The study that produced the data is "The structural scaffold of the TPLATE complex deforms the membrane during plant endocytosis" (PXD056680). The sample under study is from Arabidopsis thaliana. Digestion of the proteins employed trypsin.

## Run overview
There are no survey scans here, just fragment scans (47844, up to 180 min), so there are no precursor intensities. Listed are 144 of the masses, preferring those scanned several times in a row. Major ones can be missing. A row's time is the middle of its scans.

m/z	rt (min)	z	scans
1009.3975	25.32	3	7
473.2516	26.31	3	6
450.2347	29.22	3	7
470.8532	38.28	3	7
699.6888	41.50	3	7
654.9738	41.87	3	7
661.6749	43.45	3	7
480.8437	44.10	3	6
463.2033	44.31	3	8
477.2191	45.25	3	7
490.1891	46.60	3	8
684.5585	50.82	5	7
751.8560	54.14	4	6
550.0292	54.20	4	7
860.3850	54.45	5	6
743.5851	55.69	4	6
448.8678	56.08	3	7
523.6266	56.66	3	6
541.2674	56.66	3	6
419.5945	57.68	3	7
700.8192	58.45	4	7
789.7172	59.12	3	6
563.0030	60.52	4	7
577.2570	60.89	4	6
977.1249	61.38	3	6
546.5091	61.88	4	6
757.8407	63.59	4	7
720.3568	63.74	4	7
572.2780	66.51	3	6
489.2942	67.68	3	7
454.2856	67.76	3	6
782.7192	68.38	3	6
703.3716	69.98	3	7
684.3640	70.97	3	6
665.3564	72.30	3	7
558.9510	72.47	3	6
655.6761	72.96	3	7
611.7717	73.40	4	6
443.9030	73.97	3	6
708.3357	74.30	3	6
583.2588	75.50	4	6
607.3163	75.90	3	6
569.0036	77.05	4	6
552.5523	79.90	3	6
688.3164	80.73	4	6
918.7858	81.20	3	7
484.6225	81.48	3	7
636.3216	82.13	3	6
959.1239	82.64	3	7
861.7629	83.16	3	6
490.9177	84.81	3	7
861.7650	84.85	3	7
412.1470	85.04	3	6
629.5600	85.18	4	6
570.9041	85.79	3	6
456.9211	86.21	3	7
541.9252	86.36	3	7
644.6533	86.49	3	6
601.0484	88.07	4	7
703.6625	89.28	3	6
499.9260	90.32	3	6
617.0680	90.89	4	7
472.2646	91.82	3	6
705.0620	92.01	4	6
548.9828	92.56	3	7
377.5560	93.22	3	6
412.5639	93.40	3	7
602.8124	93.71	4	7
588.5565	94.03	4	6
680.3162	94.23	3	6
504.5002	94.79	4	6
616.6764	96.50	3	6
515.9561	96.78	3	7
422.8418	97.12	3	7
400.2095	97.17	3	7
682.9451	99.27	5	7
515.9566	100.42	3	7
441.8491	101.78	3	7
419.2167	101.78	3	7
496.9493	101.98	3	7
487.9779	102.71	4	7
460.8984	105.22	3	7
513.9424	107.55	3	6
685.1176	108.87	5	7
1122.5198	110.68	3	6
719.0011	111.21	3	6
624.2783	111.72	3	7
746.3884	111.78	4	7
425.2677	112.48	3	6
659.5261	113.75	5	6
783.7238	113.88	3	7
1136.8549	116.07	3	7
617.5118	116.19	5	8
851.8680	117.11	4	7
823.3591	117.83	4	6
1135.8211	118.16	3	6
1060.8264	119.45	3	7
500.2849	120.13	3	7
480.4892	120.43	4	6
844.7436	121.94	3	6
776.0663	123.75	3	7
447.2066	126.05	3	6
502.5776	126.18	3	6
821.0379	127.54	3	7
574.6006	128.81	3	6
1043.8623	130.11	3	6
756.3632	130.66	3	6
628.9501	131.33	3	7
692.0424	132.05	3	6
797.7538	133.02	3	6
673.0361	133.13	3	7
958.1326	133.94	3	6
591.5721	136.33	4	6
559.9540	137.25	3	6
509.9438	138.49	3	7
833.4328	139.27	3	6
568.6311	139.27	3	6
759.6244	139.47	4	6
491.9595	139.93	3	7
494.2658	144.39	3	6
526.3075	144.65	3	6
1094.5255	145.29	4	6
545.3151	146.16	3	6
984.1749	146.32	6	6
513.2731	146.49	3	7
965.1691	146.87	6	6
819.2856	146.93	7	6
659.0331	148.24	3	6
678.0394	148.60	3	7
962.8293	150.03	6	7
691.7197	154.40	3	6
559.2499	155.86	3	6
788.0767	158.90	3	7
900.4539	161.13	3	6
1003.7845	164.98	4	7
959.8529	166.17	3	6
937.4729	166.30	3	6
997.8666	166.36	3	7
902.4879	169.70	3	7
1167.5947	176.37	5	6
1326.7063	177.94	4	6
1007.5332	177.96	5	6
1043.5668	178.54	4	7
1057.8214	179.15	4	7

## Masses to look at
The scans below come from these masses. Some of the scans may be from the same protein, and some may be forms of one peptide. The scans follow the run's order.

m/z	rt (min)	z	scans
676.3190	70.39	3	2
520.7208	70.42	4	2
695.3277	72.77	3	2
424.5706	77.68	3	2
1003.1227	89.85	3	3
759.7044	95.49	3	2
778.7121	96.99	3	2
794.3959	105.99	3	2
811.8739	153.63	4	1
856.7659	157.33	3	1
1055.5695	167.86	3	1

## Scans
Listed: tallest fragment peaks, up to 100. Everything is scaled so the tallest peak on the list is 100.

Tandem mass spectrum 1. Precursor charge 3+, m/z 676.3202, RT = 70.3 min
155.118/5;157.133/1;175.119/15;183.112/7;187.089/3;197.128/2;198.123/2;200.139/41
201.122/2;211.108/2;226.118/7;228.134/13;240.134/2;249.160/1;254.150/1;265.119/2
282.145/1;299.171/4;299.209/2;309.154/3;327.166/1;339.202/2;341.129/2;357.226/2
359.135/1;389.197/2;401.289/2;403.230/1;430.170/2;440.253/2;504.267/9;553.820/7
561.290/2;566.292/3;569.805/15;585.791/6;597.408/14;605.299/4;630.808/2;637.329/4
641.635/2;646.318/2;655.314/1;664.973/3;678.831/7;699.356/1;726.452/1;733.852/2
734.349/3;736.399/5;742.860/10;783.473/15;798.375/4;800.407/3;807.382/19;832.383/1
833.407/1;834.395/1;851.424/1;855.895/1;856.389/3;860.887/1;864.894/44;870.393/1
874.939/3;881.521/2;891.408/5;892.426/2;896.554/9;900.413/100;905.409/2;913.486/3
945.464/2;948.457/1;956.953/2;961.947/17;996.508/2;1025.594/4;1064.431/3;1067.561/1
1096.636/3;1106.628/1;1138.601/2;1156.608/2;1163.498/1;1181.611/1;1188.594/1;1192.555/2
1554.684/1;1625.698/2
Putative IDs: {"NLADEQFSDRDVAYIDR": "confident, 99%"}
Identified fragments:
  175.119 y1
  200.139 a2
  211.108 b2-NH3
  228.134 b2
  282.145 b3-NH3
  299.171 b3
  403.230 y3
  504.267 y8 2+
  566.292 y4
  605.299 y10 2+
  637.329 y5
  678.831 y11 2+
  733.852 y12-H2O 2+
  734.349 y12-NH3 2+
  736.399 y6
  742.860 y12 2+
  798.375 y13-H2O 2+
  807.382 y13 2+
  833.407 y7-H2O
  834.395 y7-NH3
  851.424 y7
  855.895 y14-H2O 2+
  856.389 y14-NH3 2+
  860.887 b15-NH3 2+
  864.894 y14 2+
  891.408 y15-H2O 2+
  900.413 y15 2+
  956.953 y16 2+
  1192.555 y10-NH3

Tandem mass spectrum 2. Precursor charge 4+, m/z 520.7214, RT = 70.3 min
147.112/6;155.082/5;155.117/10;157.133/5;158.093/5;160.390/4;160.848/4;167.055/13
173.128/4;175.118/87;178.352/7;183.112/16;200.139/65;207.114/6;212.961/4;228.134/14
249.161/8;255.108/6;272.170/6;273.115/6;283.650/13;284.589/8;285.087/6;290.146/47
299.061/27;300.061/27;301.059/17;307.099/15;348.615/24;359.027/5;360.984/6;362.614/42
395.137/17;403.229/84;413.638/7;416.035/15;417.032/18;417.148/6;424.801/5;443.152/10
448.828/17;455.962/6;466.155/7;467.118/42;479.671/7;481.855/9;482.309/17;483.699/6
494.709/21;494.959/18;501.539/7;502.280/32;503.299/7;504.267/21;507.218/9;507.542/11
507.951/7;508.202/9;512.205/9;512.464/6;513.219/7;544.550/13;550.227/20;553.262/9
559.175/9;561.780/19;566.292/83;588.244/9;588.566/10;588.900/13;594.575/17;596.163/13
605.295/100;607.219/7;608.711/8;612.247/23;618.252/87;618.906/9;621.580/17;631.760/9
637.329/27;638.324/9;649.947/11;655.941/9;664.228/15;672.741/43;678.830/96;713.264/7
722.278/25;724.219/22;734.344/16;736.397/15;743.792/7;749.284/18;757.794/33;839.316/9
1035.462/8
Against scan 1, the neutral mass is about 52.92 Da heavier. The peaks in common include that scan's y1, y3, y4, y5, y6, y8 2+, y10 2+ and y11 2+.
Putative IDs: {"NLADEQFSDRDVAYIDR, carrying an iron(III) ion in place of three protons (+52.911 Da) at an undetermined site": "probable, 90%"}
Identified fragments:
  158.093 y1-NH3
  175.118 y1
  200.139 a2
  228.134 b2
  283.650 y4 2+
  290.146 y2
  403.229 y3
  504.267 y8 2+
  553.262 y9-NH3 2+
  561.780 y9 2+
  566.292 y4
  594.575 y14 3+
  605.295 y10 2+
  618.252 y15 3+
  637.329 y5
  655.941 y16 3+
  664.228 b11-NH3 2+
  672.741 b11 2+
  678.830 y11 2+
  713.264 b12-H2O 2+
  734.344 y12-NH3 2+
  736.397 y6
  757.794 b13 2+
  839.316 b14 2+

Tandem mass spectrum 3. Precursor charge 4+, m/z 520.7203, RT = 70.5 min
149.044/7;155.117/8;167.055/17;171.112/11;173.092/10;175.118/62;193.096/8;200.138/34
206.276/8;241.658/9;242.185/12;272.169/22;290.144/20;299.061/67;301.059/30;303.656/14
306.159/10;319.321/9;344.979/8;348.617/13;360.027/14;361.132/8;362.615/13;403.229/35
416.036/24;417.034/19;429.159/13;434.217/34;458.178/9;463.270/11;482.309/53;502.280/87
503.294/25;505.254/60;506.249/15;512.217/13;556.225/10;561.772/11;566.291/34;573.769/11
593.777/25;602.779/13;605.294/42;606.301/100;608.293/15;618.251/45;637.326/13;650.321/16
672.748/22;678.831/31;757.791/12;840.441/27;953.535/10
Same precursor as scan 2 and at about the same time. Shared peaks include that scan's y2, y3, y4, y5, y9 2+, y10 2+, y11 2+ and y15 3+.
Putative IDs: {"NLADEQFSDRDVAYIDR, carrying an iron(III) ion in place of three protons (+52.911 Da) at an undetermined site": "probable, 90%"}
Identified fragments:
  175.118 y1
  200.138 a2
  290.144 y2
  403.229 y3
  561.772 y9 2+
  566.291 y4
  605.294 y10 2+
  618.251 y15 3+
  637.326 y5
  678.831 y11 2+
  757.791 b13 2+

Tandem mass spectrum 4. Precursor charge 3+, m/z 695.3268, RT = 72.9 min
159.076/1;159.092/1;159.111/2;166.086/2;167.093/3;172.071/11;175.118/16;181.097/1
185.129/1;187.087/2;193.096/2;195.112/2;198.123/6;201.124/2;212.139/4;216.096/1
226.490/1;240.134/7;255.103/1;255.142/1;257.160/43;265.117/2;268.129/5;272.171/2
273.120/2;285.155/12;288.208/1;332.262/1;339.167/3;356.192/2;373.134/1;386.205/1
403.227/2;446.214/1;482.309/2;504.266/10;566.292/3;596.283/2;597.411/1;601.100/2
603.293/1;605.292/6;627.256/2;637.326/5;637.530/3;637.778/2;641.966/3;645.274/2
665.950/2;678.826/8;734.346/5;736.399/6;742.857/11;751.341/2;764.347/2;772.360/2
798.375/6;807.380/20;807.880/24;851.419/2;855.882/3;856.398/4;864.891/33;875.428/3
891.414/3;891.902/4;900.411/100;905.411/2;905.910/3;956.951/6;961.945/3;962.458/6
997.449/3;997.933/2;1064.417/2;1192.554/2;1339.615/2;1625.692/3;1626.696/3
Compared with scan 1, the neutral mass is about 57.02 Da heavier. Shared peaks include that scan's y8 2+, y10 2+, y11 2+, y12 2+, y13 2+, y14 2+, y15 2+ and y16 2+. Moved by the same mass: that scan's b2 to 285.155, b3 to 356.192.
Putative IDs: {"(cam)-NLADEQFSDRDVAYIDR": "probable, 85%"}
Identified fragments:
  172.071 b1
  175.118 y1
  185.129 internal LA
  257.160 a2
  268.129 b2-NH3
  273.120 y2-NH3
  285.155 b2
  339.167 b3-NH3
  356.192 b3
  373.134 internal DEQ
  386.205 y3-NH3
  403.227 y3
  504.266 y8 2+
  566.292 y4
  605.292 y10 2+
  637.326 y5
  678.826 y11 2+
  734.346 y12-NH3 2+
  736.399 y6
  742.857 y12 2+
  798.375 y13-H2O 2+
  807.380 y13 2+
  807.880 y13 2+ isotope
  851.419 y7
  855.882 y14-H2O 2+
  864.891 y14 2+
  891.902 y15-NH3 2+
  900.411 y15 2+
  956.951 y16 2+
  1192.554 y10-NH3
  1339.615 y11-NH3

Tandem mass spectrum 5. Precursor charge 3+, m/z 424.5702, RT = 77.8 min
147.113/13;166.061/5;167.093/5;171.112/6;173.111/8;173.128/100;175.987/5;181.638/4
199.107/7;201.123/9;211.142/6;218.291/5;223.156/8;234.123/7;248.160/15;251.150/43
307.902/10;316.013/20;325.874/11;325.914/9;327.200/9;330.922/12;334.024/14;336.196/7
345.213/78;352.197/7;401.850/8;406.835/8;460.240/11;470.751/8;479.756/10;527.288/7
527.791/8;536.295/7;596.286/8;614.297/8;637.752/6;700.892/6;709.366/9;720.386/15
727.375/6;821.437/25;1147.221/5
Putative IDs: {"SLLHTFLDPTK": "confident, 99%"}
Identified fragments:
  147.113 y1
  171.112 internal PT-CO
  173.111 y3 2+
  173.128 a2
  199.107 internal PT
  201.123 b2
  223.156 internal LH-CO
  248.160 y2
  251.150 internal LH
  327.200 y3-H2O
  345.213 y3
  352.197 internal LHT
  460.240 y4
  470.751 y8-H2O 2+
  479.756 y8 2+
  527.288 y9-H2O 2+
  527.791 y9-H2O 2+ isotope
  536.295 y9 2+
  720.386 y6
  821.437 y7

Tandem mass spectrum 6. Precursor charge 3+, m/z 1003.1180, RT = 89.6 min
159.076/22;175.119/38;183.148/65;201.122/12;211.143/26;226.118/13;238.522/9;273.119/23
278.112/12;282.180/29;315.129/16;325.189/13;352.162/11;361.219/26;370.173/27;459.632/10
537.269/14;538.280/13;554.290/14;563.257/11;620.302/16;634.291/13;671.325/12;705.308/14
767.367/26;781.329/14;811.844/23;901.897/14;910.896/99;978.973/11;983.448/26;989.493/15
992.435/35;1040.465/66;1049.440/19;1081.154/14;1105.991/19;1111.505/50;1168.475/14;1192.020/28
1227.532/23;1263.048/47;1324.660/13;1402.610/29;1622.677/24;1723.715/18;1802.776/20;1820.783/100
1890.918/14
Putative IDs: {"SANPIAAGDINYPTGYN(-nh3)GHAGSEFGSDVSR": "likely, 70%"}
Identified fragments:
  159.076 b2
  175.119 y1
  183.148 internal PI-CO
  211.143 internal PI
  273.119 b3
  278.112 internal NY
  282.180 internal PIA
  315.129 internal AAGD
  325.189 internal NPI
  352.162 b4-H2O
  361.219 y3
  370.173 b4
  537.269 b6-NH3
  554.290 b6
  620.302 y6
  767.367 y7
  811.844 y16 2+
  901.897 y18-H2O 2+
  910.896 y18 2+
  983.448 y9
  992.435 y19 2+
  1040.465 y10
  1049.440 y20 2+
  1105.991 y21 2+
  1111.505 y11
  1192.020 y23 2+
  1227.532 y24 2+
  1263.048 y25 2+
  1402.610 y14
  1622.677 y16
  1723.715 y17
  1802.776 y18-H2O
  1820.783 y18

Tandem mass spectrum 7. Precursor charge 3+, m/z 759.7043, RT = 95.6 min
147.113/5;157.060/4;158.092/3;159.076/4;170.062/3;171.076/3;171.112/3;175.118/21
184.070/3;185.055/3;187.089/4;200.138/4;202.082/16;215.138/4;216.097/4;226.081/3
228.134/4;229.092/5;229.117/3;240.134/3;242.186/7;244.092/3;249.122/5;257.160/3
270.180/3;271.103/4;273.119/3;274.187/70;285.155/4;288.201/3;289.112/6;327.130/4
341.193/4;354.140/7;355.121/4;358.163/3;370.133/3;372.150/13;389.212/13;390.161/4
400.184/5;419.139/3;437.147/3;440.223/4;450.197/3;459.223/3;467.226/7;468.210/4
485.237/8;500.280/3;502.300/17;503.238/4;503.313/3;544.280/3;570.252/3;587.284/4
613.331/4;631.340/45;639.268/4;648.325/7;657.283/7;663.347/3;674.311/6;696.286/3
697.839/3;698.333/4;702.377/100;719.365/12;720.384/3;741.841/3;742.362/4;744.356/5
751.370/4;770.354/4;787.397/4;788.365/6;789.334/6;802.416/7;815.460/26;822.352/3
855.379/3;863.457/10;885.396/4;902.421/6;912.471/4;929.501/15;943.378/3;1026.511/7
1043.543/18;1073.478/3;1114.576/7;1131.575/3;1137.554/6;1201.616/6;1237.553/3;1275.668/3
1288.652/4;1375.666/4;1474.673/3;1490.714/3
Putative IDs: {"SNSTLNGLDSSSANNLAELDVR": "confident, 99%"}
Identified fragments:
  158.092 y1-NH3
  159.076 internal SA
  171.112 internal GL
  175.118 y1
  184.070 b2-H2O
  185.055 b2-NH3
  200.138 internal LN-CO
  202.082 b2
  215.138 internal TL
  228.134 internal LN
  229.092 internal NN
  229.117 internal LD
  257.160 y2-NH3
  271.103 b3-H2O
  273.119 internal SAN
  274.187 y2
  285.155 internal LNG
  289.112 b3
  358.163 internal ELD
  372.150 b4-H2O
  389.212 y3
  390.161 b4
  400.184 internal NGLD
  485.237 b5-H2O
  502.300 y4
  503.238 b5
  613.331 y5-H2O
  631.340 y5
  657.283 b7-NH3
  674.311 b7
  702.377 y6
  787.397 b8
  815.460 y7
  885.396 b9-NH3
  902.421 b9
  912.471 y8-NH3
  929.501 y8
  1026.511 y9-NH3
  1043.543 y9
  1114.576 y10
  1201.616 y11
  1288.652 y12
  1375.666 y13
  1490.714 y14

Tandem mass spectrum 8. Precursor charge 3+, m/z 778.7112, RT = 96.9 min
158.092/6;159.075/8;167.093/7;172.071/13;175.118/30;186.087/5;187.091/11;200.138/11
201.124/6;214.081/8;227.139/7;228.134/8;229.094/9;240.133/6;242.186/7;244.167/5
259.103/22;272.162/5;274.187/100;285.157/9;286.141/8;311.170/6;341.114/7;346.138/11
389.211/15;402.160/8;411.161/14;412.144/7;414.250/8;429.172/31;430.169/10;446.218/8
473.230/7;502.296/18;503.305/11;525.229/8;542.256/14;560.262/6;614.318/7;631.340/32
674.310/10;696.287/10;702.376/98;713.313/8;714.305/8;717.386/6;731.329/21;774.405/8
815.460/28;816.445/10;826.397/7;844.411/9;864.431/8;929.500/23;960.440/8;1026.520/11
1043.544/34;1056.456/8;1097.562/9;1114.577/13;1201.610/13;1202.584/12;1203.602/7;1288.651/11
Relative to scan 7, the neutral mass is about 57.02 Da heavier. Recurring here: scan 7's y5, y6, y7, y8, y9, y10, y11 and y12. Moved by the same mass: scan 7's b2 to 259.103, b3 to 346.138, b5 to 560.262, b7 to 731.329, b8 to 844.411.
Putative IDs: {"(cam)-SNSTLNGLDSSSANNLAELDVR": "likely, 65%"}
Identified fragments:
  158.092 y1-NH3
  159.075 internal SA
  172.071 internal NG
  175.118 y1
  186.087 internal AN
  200.138 internal LN-CO
  228.134 internal LN
  229.094 internal NN
  259.103 b2
  274.187 y2
  285.157 internal LNG
  286.141 internal GLD
  346.138 b3
  389.211 y3
  429.172 b4-H2O
  502.296 y4
  542.256 b5-H2O
  560.262 b5
  614.318 y5-NH3
  631.340 y5
  674.310 b6
  702.376 y6
  713.313 b7-H2O
  714.305 b7-NH3
  731.329 b7
  815.460 y7
  826.397 b8-H2O
  844.411 b8
  929.500 y8
  1026.520 y9-NH3
  1043.544 y9
  1097.562 y10-NH3
  1114.577 y10
  1201.610 y11
  1288.651 y12

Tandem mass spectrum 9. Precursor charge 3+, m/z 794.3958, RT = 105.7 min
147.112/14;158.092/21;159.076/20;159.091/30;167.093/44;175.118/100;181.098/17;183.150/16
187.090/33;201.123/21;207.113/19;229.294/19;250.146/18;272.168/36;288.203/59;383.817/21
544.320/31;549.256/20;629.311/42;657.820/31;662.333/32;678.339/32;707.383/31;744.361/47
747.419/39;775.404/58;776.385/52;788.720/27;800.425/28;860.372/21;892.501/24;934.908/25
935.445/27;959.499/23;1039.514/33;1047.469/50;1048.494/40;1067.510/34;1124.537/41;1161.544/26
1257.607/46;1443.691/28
Putative IDs: {"YRVENLYEGPLD(-h2o)DQYANAIR": "possible, 45%", "YRVENLYEGPLDD(-h2o)QYANAIR": "possible, 45%"}
Identified fragments under the best match:
  158.092 y1-NH3
  175.118 y1
  288.203 y2
  544.320 y5
  629.311 y11 2+
  657.820 y12 2+
  662.333 b5
  707.383 y6
  775.404 b6
  788.720 prec-NH3 3+
  1039.514 a8
  1047.469 y9
  1067.510 b8
  1124.537 b9
  1257.607 y11
  1443.691 y13

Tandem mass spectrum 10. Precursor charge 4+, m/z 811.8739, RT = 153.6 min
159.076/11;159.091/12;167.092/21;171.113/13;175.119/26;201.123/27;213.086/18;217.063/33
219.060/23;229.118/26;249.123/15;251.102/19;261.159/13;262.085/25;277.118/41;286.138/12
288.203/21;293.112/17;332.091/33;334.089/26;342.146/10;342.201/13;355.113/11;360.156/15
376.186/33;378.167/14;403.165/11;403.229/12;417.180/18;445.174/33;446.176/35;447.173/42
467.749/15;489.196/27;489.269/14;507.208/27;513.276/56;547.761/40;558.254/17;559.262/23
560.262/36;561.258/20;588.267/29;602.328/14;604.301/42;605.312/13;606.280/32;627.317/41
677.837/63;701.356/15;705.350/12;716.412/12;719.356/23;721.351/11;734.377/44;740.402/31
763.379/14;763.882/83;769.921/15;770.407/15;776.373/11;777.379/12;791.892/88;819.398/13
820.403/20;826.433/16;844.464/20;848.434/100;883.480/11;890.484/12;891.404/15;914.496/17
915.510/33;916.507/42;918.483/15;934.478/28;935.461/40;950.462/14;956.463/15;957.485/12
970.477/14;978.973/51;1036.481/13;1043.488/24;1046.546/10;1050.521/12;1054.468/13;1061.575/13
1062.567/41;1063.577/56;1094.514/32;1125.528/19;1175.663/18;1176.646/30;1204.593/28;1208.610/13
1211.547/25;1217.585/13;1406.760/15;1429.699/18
Putative IDs: none found

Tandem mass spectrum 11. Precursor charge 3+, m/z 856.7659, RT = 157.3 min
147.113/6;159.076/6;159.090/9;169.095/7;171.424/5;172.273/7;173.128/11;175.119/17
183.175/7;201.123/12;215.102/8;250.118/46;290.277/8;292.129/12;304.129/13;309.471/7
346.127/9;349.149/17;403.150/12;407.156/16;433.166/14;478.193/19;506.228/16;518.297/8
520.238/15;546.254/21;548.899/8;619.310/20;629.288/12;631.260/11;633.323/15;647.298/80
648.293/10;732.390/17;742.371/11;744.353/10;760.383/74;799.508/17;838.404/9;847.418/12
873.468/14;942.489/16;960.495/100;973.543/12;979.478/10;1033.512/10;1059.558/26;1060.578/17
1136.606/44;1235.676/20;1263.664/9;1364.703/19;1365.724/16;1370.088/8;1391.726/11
Putative IDs: {"VDYQLIDITEDGFVSLLTD(-h2o)SGGTK": "possible, 45%", "VDYQLIDITEDGFVSLLTDSGGT(-h2o)K": "unlikely, 20%", "VDYQLIDITEDGFVSLLTDS(-h2o)GGTK": "unlikely, 20%"}
Identified fragments under the best match:
  147.113 y1
  159.076 internal GT
  173.128 internal SL-CO
  201.123 internal SL
  215.102 b2
  292.129 internal YQ
  346.127 internal TED
  407.156 internal DYQ
  506.228 b4
  518.297 internal YQLI
  520.238 internal DYQL
  546.254 y6
  619.310 b5
  629.288 y7-H2O
  647.298 y7
  732.390 b6
  742.371 y8-H2O
  760.383 y8
  847.418 b7
  873.468 y9
  942.489 b8-H2O
  960.495 b8
  1059.558 y11
  1263.664 y13

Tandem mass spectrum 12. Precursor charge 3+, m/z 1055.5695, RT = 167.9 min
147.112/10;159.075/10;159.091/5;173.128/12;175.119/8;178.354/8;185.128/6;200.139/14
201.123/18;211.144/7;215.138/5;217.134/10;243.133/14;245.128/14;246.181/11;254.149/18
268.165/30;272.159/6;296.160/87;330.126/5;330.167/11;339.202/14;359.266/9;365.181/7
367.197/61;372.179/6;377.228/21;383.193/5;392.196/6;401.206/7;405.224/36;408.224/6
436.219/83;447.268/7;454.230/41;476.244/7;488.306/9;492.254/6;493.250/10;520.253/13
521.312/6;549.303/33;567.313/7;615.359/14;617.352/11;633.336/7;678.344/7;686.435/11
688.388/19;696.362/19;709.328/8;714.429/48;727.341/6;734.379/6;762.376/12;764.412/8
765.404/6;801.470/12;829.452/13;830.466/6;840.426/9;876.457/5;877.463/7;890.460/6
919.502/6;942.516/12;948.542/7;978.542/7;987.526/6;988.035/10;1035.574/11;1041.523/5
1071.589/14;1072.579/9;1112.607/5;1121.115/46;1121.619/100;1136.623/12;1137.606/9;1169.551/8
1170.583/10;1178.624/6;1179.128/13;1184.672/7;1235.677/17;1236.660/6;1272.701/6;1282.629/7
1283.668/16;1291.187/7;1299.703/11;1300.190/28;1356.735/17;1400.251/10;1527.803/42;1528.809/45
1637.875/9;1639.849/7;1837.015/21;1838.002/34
Putative IDs: {"(pyro)-QALASLEIDPGLHPLVPFFTSFIAEEIVK": "confident, 99%"}
Identified fragments:
  147.112 y1
  159.075 internal AS
  173.128 internal SL-CO
  185.128 internal AL
  201.123 internal SL
  211.144 internal PL
  215.138 internal LE-CO
  217.134 internal PF-CO
  243.133 internal LE
  245.128 internal PF
  246.181 y2
  254.149 internal LAS-H2O
  268.165 a3
  272.159 internal LAS
  296.160 b3
  330.167 internal SLE
  339.202 a4
  359.266 y3
  367.197 b4
  383.193 internal IDPG
  392.196 internal PFF
  401.206 internal ASLE
  405.224 internal PGLH
  436.219 b5-H2O
  447.268 internal HPLV
  454.230 b5
  488.306 y4
  549.303 b6-H2O
  567.313 b6
  615.359 internal PGLHPL
  617.352 y5
  633.336 y11-H2O 2+
  678.344 b7-H2O
  688.388 y6
  696.362 b7
  727.341 internal PFFTSF
  764.412 y13 2+
  801.470 y7
  948.542 y8
  978.542 y17-H2O 2+
  987.526 y17 2+
  988.035 y17 2+ isotope
  1035.574 y9
  1072.579 y19 2+
  1112.607 y20-NH3 2+
  1121.115 y20 2+
  1121.619 y20 2+ isotope
  1136.623 y10
  1178.624 y21 2+
  1179.128 y21 2+ isotope
  1283.668 y11
  1291.187 y23-NH3 2+
  1299.703 y23 2+
  1527.803 y13
  1528.809 y13 isotope
  1637.875 b16
  1837.015 y16

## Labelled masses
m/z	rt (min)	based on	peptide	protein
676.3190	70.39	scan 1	NLADEQFSDRDVAYIDR	Protein kinase domain-containing protein (A0A5S9UQU0)
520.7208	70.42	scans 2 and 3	NLADEQFSDRDVAYIDR with an iron(III) ion in place of three protons (+52.911 Da) (unlocalised)	Protein kinase domain-containing protein (A0A5S9UQU0)
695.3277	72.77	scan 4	(cam)-NLADEQFSDRDVAYIDR	Protein kinase domain-containing protein (A0A5S9UQU0)
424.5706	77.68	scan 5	SLLHTFLDPTK	TAF6B
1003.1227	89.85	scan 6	SANPIAAGDINYPTGYN(-nh3)GHAGSEFGSDVSR (uncertain)	Protein kinase domain-containing protein (A0A5S9UQU0), if the peptide is right
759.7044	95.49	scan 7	SNSTLNGLDSSSANNLAELDVR	Protein kinase domain-containing protein (A0A5S9UQU0)
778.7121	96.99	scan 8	(cam)-SNSTLNGLDSSSANNLAELDVR (uncertain)	Protein kinase domain-containing protein (A0A5S9UQU0), if the peptide is right
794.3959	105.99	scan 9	YRVENLYEGPLD(-h2o)DQYANAIR (site uncertain)	LOS1
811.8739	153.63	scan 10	unlabelled	-
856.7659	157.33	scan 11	VDYQLIDITEDGFVSLLTD(-h2o)SGGTK (site uncertain)	ELF5A-2
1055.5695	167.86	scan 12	(pyro)-QALASLEIDPGLHPLVPFFTSFIAEEIVK	TAF6B

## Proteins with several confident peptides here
- Scans 1, 2, 3, 4 and 7: 2 peptides of Protein kinase domain-containing protein (At1g16270, A0A5S9UQU0). These scans cover residues 300-321 and 758-774 of its 1147 residues. Scans 6 and 8 may belong here too.
- Scans 5 and 12: 2 peptides of Transcription initiation factor TFIID subunit 6b (TAF6B, F4HVA6). These scans cover residues 206-234 and 320-330 of its 527 residues.